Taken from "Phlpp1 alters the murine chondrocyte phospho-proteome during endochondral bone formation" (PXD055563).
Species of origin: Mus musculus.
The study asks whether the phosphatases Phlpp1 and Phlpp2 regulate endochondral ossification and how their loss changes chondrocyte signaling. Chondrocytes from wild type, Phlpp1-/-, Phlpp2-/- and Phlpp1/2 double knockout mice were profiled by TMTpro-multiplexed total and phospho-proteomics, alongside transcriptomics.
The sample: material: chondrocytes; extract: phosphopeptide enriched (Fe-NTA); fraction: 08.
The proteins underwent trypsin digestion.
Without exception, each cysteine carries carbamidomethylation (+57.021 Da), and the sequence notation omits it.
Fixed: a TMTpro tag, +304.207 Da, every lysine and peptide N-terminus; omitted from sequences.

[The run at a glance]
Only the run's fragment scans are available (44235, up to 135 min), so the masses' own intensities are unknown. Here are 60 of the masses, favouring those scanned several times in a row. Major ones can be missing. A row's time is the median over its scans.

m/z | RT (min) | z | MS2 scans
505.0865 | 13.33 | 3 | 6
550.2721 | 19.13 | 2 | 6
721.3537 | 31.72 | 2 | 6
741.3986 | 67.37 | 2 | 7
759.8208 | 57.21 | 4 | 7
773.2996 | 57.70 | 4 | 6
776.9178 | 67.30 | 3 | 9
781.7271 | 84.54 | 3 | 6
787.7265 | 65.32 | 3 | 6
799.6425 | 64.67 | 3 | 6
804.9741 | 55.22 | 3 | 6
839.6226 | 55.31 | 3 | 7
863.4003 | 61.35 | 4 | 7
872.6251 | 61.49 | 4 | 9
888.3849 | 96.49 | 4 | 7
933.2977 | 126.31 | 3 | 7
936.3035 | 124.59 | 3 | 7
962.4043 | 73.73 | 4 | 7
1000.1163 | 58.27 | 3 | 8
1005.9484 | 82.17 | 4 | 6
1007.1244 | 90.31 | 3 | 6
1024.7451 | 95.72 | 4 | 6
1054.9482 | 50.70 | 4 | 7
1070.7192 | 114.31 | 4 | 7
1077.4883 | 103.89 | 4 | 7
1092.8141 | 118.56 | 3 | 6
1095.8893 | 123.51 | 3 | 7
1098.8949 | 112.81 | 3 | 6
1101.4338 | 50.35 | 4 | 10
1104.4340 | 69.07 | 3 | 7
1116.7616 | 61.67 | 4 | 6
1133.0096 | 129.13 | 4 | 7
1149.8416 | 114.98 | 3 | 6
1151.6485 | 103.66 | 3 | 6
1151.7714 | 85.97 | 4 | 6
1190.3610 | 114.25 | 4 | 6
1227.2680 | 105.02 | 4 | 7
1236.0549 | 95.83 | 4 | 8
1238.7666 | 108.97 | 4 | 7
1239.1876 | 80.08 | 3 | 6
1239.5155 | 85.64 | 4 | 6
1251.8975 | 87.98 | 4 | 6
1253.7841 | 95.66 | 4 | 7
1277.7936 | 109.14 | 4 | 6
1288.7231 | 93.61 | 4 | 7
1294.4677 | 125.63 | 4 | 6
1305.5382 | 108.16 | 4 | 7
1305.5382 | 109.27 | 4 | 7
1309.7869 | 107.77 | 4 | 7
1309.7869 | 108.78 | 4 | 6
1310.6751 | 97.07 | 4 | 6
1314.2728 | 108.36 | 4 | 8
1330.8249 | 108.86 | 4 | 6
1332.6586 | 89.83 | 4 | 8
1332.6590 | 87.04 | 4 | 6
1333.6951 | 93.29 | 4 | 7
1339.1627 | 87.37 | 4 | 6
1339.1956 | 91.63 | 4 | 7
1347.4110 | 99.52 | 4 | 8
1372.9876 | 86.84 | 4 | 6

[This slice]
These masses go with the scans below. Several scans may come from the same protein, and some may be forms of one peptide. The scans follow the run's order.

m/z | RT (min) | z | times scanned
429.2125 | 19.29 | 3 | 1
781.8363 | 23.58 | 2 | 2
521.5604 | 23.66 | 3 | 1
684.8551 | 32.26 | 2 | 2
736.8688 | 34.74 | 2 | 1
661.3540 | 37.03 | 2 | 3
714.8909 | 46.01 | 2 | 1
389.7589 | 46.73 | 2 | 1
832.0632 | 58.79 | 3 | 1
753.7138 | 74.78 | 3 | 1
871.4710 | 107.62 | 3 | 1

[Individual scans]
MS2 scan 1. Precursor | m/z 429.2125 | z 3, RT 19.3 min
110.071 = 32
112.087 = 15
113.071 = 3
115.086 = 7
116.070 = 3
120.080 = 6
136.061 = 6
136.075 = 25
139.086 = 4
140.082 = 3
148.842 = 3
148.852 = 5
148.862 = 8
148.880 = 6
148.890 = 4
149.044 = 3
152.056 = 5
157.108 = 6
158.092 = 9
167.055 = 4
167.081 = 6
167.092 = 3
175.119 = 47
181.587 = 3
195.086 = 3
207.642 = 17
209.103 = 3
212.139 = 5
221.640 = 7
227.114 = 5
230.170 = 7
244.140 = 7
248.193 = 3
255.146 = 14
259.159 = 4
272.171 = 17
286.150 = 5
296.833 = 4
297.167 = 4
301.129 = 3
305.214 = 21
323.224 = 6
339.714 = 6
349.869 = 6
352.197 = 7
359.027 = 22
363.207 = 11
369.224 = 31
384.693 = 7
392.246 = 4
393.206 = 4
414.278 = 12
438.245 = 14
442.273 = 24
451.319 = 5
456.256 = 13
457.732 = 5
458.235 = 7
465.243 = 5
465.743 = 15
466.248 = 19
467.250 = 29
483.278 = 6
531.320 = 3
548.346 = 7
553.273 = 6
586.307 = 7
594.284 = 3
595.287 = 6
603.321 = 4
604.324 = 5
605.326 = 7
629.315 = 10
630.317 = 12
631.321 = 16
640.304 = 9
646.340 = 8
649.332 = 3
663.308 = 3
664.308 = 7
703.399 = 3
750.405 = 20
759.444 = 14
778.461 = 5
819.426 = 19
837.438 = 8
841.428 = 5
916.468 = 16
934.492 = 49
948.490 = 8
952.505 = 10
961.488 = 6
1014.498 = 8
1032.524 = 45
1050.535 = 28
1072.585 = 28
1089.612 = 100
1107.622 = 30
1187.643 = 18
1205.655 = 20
Best match: SRSDS[+79.9663]PPR
P(correct): 98%
Source protein: Cyclin-L2 (Ccnl2, Q9JJA7)
Fragment ions: 112.087 is immonium R-17, 157.108 is y1-18, 158.092 is y1-17, 175.119 is y1, 255.146 is y2-17, 272.171 is y2, 305.214 is whole tag, 352.197 is y3-17, 369.224 is y3, 392.246 is b1, 438.245 is y4-98, 531.320 is b2-17, 548.346 is b2, 553.273 is y5-98, 640.304 is y6-98, 750.405 is b4, 819.426 is b5-98

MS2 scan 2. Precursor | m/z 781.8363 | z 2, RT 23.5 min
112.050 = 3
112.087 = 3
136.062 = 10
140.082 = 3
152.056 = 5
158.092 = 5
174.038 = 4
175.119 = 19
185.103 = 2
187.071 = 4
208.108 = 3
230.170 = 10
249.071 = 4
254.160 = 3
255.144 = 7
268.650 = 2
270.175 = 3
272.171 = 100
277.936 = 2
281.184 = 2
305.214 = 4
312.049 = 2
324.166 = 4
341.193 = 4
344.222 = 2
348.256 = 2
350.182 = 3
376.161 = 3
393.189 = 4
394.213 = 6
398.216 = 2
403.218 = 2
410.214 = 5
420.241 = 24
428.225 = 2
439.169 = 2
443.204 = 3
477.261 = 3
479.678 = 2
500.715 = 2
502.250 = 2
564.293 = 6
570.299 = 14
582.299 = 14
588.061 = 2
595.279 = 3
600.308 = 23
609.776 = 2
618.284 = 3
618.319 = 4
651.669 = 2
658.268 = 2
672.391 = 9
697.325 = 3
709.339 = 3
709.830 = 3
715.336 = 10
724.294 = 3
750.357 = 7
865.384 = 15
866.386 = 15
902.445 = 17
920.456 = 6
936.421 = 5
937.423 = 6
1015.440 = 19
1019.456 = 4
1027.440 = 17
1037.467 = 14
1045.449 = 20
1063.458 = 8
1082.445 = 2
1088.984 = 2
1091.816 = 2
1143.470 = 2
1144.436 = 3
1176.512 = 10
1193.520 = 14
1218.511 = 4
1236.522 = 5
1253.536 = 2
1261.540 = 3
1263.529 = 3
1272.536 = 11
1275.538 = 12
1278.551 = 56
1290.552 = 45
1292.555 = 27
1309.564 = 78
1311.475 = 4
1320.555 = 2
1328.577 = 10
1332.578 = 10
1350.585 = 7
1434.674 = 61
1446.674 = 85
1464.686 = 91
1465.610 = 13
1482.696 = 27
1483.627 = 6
Best match: DGSGEDATSS[+79.9663]PR
P(correct): 99%
Source protein: Transcription factor IIIB 90 kDa subunit (Brf1, Q8CFK2)
Fragment ions: 112.087 is immonium R-17, 158.092 is y1-17, 175.119 is y1, 254.160 is y2-18, 255.144 is y2-17, 272.171 is y2, 305.214 is whole tag, 341.193 is y3-98, 420.241 is b1, 428.225 is y4-98, 439.169 is y3, 477.261 is b2, 564.293 is b3, 600.308 is y6-98, 715.336 is y7-98, 750.357 is b5, 865.384 is b6, 866.386 is b6 isotope, 936.421 is b7, 937.423 is b7 isotope, 1019.456 is b8-18, 1037.467 is b8, 1045.449 is y11-98, 1193.520 is b10-98

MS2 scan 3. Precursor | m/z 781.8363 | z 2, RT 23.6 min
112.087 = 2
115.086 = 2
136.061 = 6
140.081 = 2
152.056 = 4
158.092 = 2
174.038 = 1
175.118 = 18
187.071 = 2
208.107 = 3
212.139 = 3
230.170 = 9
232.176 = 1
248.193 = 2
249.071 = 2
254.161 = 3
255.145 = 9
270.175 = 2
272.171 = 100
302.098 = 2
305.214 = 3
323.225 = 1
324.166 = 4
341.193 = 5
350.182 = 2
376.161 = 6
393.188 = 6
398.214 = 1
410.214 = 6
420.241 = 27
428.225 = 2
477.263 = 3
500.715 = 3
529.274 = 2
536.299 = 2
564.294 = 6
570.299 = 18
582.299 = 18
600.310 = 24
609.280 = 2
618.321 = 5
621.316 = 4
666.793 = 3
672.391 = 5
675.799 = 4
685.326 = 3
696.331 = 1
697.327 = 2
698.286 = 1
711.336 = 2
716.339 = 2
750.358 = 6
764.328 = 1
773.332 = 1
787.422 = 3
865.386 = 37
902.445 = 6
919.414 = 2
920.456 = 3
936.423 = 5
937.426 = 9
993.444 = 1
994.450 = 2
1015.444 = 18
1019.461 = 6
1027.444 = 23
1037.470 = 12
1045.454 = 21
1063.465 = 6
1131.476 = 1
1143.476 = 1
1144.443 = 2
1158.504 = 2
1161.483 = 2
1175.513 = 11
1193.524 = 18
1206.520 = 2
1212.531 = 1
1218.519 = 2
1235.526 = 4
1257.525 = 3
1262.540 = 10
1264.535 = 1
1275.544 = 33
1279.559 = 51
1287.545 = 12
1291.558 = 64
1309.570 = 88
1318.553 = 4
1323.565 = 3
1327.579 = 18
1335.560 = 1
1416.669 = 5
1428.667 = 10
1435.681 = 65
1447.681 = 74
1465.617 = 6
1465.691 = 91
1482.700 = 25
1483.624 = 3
Same precursor as scan 2 and at about the same time. Shared peaks include scan 2's b2, b3, b5, b6, b7, b8, y1 and y2.
Best match: DGSGEDATSS[+79.9663]PR
P(correct): 98%
Source protein: Transcription factor IIIB 90 kDa subunit (Brf1, Q8CFK2)
Fragment ions: 112.087 is immonium R-17, 158.092 is y1-17, 175.118 is y1, 254.161 is y2-18, 255.145 is y2-17, 272.171 is y2, 302.098 is internal-GED, 305.214 is whole tag, 341.193 is y3-98, 420.241 is b1, 428.225 is y4-98, 477.263 is b2, 529.274 is y5-98, 536.299 is a3, 564.294 is b3, 600.310 is y6-98, 621.316 is b4, 698.286 is y6, 750.358 is b5, 865.386 is b6, 936.423 is b7, 1019.461 is b8-18, 1037.470 is b8, 1045.454 is y11-98, 1193.524 is b10-98

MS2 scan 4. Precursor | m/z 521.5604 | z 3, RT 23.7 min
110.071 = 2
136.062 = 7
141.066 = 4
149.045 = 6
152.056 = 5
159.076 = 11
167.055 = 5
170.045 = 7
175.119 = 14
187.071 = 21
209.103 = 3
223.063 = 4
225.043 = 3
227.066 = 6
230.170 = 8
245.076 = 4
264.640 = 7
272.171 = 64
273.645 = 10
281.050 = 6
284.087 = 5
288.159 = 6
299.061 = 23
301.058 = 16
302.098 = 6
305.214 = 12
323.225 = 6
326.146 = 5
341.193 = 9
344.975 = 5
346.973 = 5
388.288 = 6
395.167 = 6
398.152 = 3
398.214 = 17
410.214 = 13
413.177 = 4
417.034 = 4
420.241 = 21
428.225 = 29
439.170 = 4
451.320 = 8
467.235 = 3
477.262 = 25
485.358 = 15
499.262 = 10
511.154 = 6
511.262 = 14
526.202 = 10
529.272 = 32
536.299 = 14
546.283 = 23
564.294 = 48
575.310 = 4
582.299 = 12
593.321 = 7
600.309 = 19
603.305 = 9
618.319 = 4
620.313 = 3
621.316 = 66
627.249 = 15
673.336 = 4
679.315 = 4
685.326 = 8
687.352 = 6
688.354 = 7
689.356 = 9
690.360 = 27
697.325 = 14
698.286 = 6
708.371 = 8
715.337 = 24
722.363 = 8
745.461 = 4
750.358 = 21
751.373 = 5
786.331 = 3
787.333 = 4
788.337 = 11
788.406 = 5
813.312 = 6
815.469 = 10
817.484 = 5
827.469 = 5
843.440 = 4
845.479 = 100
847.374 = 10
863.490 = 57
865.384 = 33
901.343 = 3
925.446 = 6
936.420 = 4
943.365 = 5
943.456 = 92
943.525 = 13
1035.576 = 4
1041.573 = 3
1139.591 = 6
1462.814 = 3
The same neutral mass as scan 2, in a different charge state and at about the same time. Recurring here: that scan's b2, b3, b5, b6, b7, y1, y2 and y3.
Best match: DGSGEDATSS[+79.9663]PR
P(correct): 99%
Source protein: Transcription factor IIIB 90 kDa subunit (Brf1, Q8CFK2)
Fragment ions: 175.119 is y1, 272.171 is y2, 284.087 is internal-GED-18, 302.098 is internal-GED, 305.214 is whole tag, 341.193 is y3-98, 398.152 is y7-18^2+, 420.241 is b1, 428.225 is y4-98, 439.170 is y3, 477.262 is b2, 526.202 is y4, 529.272 is y5-98, 536.299 is a3, 546.283 is b3-18, 564.294 is b3, 593.321 is a4, 600.309 is y6-98, 603.305 is b4-18, 621.316 is b4, 627.249 is y5, 698.286 is y6, 715.337 is y7-98, 722.363 is a5, 750.358 is b5, 813.312 is y7, 847.374 is b6-18, 865.384 is b6, 936.420 is b7

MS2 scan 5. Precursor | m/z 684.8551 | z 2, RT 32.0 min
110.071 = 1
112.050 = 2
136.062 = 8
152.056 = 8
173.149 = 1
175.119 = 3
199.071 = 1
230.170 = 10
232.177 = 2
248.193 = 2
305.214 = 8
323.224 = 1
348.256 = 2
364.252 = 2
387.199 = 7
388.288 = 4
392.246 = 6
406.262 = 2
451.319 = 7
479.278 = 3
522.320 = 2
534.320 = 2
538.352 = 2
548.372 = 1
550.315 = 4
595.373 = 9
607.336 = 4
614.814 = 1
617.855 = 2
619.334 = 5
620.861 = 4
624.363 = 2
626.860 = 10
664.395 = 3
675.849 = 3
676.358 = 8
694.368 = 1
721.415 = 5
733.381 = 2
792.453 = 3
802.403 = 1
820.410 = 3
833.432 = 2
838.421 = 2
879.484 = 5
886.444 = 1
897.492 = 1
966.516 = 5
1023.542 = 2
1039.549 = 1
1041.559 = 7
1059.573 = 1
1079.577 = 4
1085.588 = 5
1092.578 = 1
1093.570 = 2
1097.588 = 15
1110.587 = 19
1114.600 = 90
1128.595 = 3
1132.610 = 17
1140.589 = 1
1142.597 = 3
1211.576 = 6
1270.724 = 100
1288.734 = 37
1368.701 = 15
Best match: SSAGS[+79.9663]GSK
P(correct): 90%
Source protein: Zinc finger SWIM domain-containing protein 8 (Zswim8, Q3UHH1)
Fragment ions: 305.214 is whole tag, 364.252 is a1, 392.246 is b1, 451.319 is y1, 479.278 is b2, 522.320 is a3, 538.352 is y2, 550.315 is b3, 595.373 is y3, 607.336 is b4, 664.395 is y4-98, 675.849 is prec-18^2+, 676.358 is b5-98, 721.415 is y5-98, 733.381 is b6-98, 792.453 is y6-98, 820.410 is b7-98, 879.484 is y7-98, 1368.701 is prec

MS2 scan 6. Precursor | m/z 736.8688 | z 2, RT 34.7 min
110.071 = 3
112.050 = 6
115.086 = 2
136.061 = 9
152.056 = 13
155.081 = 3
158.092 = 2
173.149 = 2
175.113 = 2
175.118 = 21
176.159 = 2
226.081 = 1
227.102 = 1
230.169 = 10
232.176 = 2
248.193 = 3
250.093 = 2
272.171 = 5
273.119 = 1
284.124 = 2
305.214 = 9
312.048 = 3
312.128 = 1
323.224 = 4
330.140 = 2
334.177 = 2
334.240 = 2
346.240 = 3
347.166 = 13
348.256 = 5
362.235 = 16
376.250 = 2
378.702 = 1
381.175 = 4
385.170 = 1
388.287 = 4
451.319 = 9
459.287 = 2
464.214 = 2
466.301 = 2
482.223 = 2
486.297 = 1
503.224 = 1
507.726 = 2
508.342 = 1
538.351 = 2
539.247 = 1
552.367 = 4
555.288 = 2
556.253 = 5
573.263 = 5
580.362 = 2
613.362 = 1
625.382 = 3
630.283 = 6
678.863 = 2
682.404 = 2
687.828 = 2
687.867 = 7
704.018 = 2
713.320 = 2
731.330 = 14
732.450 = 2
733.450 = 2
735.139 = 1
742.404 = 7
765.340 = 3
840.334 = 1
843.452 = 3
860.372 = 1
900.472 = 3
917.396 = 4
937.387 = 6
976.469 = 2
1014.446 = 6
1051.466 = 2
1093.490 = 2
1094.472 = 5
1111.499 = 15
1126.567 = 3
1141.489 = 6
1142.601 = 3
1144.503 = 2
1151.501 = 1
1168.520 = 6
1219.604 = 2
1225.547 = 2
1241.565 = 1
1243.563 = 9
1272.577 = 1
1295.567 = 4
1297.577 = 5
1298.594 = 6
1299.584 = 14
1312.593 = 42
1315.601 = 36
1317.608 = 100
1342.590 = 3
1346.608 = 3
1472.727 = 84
Best match: GPPGETGPEGDR
P(correct): 99%
Source protein: Collagen alpha-1(IX) chain (Col9a1, Q8BSQ4)
Fragment ions: 158.092 is y1-17, 175.118 is y1, 273.119 is y2-17, 284.124 is internal-PGE, 305.214 is whole tag, 330.140 is y3-17, 334.240 is a1, 347.166 is y3, 362.235 is b1, 381.175 is internal-PPGE, 385.170 is internal-PGET, 459.287 is b2, 482.223 is internal-PPGET, 507.726 is y10^2+, 539.247 is internal-PPGETG, 556.253 is y11^2+, 573.263 is y5, 613.362 is b4, 630.283 is y6, 713.320 is y7-18, 731.330 is y7, 742.404 is b5, 843.452 is b6, 860.372 is y8, 900.472 is b7, 917.396 is y9, 1014.446 is y10, 1093.490 is y11-18, 1094.472 is y11-17, 1111.499 is y11, 1126.567 is b9, 1472.727 is prec

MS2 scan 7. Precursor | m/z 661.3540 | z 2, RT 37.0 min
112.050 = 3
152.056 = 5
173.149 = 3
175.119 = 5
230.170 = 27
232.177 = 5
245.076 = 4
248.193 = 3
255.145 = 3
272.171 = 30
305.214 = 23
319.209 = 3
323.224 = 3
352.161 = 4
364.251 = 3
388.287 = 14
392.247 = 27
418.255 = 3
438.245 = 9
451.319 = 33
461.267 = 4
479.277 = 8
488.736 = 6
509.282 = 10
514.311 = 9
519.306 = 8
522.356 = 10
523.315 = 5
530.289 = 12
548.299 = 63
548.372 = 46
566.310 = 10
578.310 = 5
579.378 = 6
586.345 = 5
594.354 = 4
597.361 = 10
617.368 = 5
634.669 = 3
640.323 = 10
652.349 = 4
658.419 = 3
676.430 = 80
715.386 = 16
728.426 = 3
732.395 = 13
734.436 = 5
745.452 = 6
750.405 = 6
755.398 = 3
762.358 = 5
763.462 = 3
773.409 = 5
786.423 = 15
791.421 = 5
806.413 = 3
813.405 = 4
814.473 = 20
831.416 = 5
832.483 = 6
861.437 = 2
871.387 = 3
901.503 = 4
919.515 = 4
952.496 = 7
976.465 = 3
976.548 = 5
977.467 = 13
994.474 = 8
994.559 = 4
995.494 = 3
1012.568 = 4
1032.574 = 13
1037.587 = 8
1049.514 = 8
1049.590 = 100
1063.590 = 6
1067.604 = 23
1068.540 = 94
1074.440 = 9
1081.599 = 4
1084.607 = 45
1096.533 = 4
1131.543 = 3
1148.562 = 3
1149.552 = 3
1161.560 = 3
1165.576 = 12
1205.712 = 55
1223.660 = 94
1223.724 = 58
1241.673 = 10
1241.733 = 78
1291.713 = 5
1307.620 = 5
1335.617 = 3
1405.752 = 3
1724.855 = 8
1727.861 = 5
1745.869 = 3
Best match: SSS[+79.9663]PGAK
P(correct): 95%
Source protein: Nuclear factor of activated T-cells, cytoplasmic 2 (Nfatc2, Q60591)
Fragment ions: 305.214 is whole tag, 364.251 is a1, 392.247 is b1, 451.319 is y1, 461.267 is b2-18, 479.277 is b2, 522.356 is y2, 548.299 is b3-98, 579.378 is y3, 652.349 is prec-18^2+, 658.419 is y4-18, 676.430 is y4, 745.452 is y5-98, 773.409 is b6-98, 832.483 is y6-98, 871.387 is b6

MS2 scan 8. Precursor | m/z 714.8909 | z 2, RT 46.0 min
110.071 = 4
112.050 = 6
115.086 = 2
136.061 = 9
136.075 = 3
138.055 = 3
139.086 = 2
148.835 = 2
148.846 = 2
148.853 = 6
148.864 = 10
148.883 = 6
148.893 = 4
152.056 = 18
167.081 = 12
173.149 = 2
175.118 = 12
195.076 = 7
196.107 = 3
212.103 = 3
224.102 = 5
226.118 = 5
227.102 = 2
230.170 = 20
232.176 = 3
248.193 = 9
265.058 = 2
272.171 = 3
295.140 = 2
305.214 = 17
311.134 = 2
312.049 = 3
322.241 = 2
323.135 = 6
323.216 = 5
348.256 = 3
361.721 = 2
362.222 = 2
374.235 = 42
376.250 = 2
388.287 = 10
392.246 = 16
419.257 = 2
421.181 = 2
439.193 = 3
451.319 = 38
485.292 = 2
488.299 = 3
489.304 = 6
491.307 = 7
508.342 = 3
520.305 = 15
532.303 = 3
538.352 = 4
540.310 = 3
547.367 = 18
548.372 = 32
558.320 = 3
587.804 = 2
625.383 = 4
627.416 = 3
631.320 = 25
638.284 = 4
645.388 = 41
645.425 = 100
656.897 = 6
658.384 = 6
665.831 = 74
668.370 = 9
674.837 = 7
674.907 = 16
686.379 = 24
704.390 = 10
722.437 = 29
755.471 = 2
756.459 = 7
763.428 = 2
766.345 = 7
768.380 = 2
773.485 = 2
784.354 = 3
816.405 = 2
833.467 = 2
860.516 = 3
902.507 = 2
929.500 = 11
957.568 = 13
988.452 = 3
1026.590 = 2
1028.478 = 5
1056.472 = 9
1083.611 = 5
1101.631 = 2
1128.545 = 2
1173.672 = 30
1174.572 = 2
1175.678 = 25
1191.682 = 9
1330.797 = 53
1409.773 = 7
Best match: S[+79.9663]PSQPPK
P(correct): 99%
Source protein: Sister chromatid cohesion protein PDS5 homolog B (Pds5b, Q4VA53)
Fragment ions: 305.214 is whole tag, 451.319 is y1, 548.372 is y2, 558.320 is b3-98, 627.416 is y3-18, 638.284 is b3-18, 645.425 is y3, 686.379 is b4-98, 755.471 is y4-18, 756.459 is y4-17, 766.345 is b4-18, 773.485 is y4, 784.354 is b4, 860.516 is y5, 957.568 is y6

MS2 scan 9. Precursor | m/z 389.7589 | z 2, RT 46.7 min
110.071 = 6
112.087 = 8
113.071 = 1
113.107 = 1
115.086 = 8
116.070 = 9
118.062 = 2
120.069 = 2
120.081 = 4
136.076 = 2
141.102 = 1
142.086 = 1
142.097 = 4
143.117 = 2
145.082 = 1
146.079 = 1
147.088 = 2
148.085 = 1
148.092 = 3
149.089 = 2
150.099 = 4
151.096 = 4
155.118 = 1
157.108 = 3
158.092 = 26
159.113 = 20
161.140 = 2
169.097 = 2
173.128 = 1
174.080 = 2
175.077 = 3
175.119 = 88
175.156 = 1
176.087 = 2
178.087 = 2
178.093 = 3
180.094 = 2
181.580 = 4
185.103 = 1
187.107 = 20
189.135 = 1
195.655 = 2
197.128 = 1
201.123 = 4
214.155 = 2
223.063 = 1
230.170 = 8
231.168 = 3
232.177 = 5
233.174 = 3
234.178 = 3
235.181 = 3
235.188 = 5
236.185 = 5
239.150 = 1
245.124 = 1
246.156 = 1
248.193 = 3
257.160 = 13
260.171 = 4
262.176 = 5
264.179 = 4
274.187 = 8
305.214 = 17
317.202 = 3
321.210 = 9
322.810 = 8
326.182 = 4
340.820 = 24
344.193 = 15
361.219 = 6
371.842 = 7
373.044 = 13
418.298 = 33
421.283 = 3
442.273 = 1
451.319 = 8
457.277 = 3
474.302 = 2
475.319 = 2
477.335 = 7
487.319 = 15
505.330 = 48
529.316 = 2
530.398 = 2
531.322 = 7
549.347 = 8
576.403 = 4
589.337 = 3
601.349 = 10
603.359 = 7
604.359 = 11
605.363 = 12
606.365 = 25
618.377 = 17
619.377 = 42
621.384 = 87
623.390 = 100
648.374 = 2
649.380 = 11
Best match: unassigned

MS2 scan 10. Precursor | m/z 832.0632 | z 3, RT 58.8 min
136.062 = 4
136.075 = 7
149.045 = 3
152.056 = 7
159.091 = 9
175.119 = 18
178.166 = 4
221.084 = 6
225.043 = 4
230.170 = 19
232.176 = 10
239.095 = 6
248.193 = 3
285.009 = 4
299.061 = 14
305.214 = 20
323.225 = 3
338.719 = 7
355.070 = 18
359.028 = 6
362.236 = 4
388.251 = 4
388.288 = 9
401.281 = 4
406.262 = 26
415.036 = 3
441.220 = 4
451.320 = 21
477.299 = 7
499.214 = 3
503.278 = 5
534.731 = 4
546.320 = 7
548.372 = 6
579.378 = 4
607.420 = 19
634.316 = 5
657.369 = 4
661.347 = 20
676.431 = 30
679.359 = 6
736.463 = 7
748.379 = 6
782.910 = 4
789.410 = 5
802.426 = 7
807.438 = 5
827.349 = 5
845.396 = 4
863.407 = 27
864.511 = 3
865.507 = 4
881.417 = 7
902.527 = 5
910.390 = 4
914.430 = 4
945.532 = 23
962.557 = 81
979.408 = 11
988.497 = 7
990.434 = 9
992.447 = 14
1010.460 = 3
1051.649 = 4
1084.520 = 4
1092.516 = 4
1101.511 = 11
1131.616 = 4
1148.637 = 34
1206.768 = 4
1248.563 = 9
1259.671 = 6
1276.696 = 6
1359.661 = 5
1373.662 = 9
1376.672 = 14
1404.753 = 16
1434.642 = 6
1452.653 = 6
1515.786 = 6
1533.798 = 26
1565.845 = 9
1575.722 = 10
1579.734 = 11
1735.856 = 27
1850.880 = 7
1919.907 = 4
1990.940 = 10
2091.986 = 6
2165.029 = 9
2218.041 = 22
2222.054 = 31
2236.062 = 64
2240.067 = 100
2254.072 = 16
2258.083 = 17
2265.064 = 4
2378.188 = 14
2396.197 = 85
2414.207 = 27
Best match: TAS[+79.9663]DSDEQQWPEEKR
P(correct): 75%
Alternative assignments: TASDS[+79.9663]DEQQWPEEKR (20%)
The doubt is over which residue is modified.
Source protein: Sister chromatid cohesion protein PDS5 homolog B (Pds5b, Q4VA53)
Fragment ions (top candidate): 159.091 is immonium W, 175.119 is y1, 305.214 is whole tag, 406.262 is b1, 477.299 is b2, 546.320 is b3-98, 607.420 is y2, 661.347 is b4-98, 736.463 is y3, 748.379 is b5-98, 863.407 is b6-98, 865.507 is y4, 945.532 is y5-17, 962.557 is y5, 992.447 is b7-98, 1131.616 is y6-17, 1148.637 is y6, 1248.563 is b9-98, 1259.671 is y7-17, 1276.696 is y7, 1404.753 is y8, 1434.642 is b10-98, 1515.786 is y9-18, 1533.798 is y9, 1735.856 is y11, 1850.880 is y12, 1919.907 is y13-98, 1990.940 is y14-98

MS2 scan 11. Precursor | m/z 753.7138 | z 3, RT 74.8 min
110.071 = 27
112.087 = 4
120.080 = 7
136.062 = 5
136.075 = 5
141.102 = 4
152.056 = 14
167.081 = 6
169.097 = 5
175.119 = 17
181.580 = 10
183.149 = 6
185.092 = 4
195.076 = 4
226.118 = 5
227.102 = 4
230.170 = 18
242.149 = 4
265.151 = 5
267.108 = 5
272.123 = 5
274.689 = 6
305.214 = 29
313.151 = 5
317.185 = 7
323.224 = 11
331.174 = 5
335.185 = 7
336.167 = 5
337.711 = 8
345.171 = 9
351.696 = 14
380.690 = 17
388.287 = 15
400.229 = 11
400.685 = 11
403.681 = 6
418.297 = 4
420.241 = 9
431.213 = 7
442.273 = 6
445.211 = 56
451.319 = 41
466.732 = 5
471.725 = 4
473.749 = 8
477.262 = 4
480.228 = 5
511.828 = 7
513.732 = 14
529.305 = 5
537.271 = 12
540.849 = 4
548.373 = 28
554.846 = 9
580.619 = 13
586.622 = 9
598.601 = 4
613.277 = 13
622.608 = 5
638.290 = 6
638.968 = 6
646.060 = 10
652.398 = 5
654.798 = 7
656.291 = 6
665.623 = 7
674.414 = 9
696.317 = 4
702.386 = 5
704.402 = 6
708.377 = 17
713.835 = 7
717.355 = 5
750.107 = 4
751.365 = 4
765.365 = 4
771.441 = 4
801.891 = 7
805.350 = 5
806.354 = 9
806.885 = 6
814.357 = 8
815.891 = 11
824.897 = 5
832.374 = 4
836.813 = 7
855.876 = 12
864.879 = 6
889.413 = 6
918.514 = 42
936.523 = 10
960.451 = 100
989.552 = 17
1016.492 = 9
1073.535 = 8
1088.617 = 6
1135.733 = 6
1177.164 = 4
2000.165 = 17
Best match: HSCAEALVAPLPAAS[+79.9663]PQR
P(correct): 99%
Source protein: Nuclear factor of activated T-cells, cytoplasmic 2 (Nfatc2, Q60591)
Fragment ions: 110.071 is immonium H, 112.087 is immonium R-17, 175.119 is y1, 272.123 is internal-AEA, 305.214 is whole tag, 336.167 is b3-18^2+, 345.171 is b3^2+, 380.690 is b4^2+, 400.229 is y3, 403.681 is y7^2+, 442.273 is b1, 445.211 is b5^2+, 471.725 is b6-18^2+, 529.305 is b2, 537.271 is b7^2+, 708.377 is y7-98, 806.354 is y7, 889.413 is b5, 918.514 is y9-98, 960.451 is b6, 989.552 is y10-98, 1016.492 is y9, 1073.535 is b7, 1088.617 is y11-98

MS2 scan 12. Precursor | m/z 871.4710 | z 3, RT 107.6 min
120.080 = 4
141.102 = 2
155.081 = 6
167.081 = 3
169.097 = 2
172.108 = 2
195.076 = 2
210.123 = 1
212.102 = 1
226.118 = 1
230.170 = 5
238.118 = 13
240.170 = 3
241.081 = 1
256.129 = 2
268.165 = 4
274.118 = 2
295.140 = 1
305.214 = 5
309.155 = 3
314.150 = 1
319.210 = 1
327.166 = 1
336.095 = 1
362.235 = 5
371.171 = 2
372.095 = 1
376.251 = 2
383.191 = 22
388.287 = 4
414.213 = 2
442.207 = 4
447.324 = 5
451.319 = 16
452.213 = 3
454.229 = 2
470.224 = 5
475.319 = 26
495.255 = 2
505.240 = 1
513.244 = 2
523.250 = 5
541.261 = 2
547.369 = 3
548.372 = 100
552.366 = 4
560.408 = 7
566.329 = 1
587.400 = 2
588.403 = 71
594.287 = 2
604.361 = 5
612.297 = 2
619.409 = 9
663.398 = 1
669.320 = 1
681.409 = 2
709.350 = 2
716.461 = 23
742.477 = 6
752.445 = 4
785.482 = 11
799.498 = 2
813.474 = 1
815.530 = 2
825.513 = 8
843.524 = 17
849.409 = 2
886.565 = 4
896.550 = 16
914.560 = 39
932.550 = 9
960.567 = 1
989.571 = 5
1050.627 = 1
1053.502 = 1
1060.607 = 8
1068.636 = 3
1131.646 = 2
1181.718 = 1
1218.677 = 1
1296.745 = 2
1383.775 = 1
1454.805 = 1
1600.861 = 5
Best match: GLLPGTAPGLDSAAGFS[+79.9663]PAPK
P(correct): 99%
Source protein: Cyclin-L2 (Ccnl2, Q9JJA7)
Fragment ions: 120.080 is immonium F, 141.102 is internal-AP-28, 155.081 is internal-PG, 169.097 is internal-AP, 226.118 is internal-APG, 238.118 is internal-PGT-18, 256.129 is internal-PGT, 268.165 is internal-LPG, 305.214 is whole tag, 327.166 is internal-PGTA, 336.095 is internal-S[+79.9663]PA, 362.235 is b1, 372.095 is internal-GFS[+79.9663], 383.191 is internal-PGLD, 447.324 is a2, 451.319 is y1, 470.224 is internal-PGLDS, 475.319 is b2, 541.261 is internal-PGLDSA, 548.372 is y2, 560.408 is a3, 566.329 is y9-98^2+, 588.403 is b3, 619.409 is y3, 716.461 is y4, 742.477 is b5, 785.482 is y5-98, 815.530 is a6, 825.513 is b6-18, 843.524 is b6, 886.565 is a7, 896.550 is b7-18, 914.560 is b7, 932.550 is y6-98, 989.571 is y7-98, 1050.627 is b9-18, 1060.607 is y8-98, 1068.636 is b9, 1131.646 is y9-98, 1181.718 is b10, 1218.677 is y10-98, 1296.745 is b11, 1383.775 is b12, 1454.805 is b13, 1600.861 is y14-98

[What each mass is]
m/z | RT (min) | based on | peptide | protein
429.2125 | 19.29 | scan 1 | SRSDS[+79.9663]PPR | Ccnl2
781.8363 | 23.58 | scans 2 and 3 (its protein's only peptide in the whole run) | DGSGEDATSS[+79.9663]PR | Brf1 (rests on one peptide)
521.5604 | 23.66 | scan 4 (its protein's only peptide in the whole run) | DGSGEDATSS[+79.9663]PR | Brf1 (rests on one peptide)
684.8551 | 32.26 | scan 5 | SSAGS[+79.9663]GSK | Zswim8
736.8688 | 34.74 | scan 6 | GPPGETGPEGDR | Col9a1
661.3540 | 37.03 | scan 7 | SSS[+79.9663]PGAK | Nfatc2
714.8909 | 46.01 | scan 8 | S[+79.9663]PSQPPK | Pds5b
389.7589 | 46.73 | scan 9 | no label | -
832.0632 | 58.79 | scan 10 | TAS[+79.9663]DSDEQQWPEEKR (site uncertain) | Pds5b
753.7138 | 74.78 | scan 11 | HSCAEALVAPLPAAS[+79.9663]PQR | Nfatc2
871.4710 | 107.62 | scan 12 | GLLPGTAPGLDSAAGFS[+79.9663]PAPK | Ccnl2

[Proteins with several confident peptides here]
- Scans 1 and 12: 2 peptides of Cyclin-L2 (Ccnl2, Q9JJA7). These scans cover residues 312-332 and 420-427 of its 518 residues.
- Scans 7 and 11: 2 peptides of Nuclear factor of activated T-cells, cytoplasmic 2 (Nfatc2, Q60591). These scans cover residues 247-253 and 256-273 of its 927 residues.
- Scans 8 and 10: 2 peptides of Sister chromatid cohesion protein PDS5 homolog B (Pds5b, Q4VA53). These scans cover residues 1253-1267 and 1381-1387 of its 1446 residues.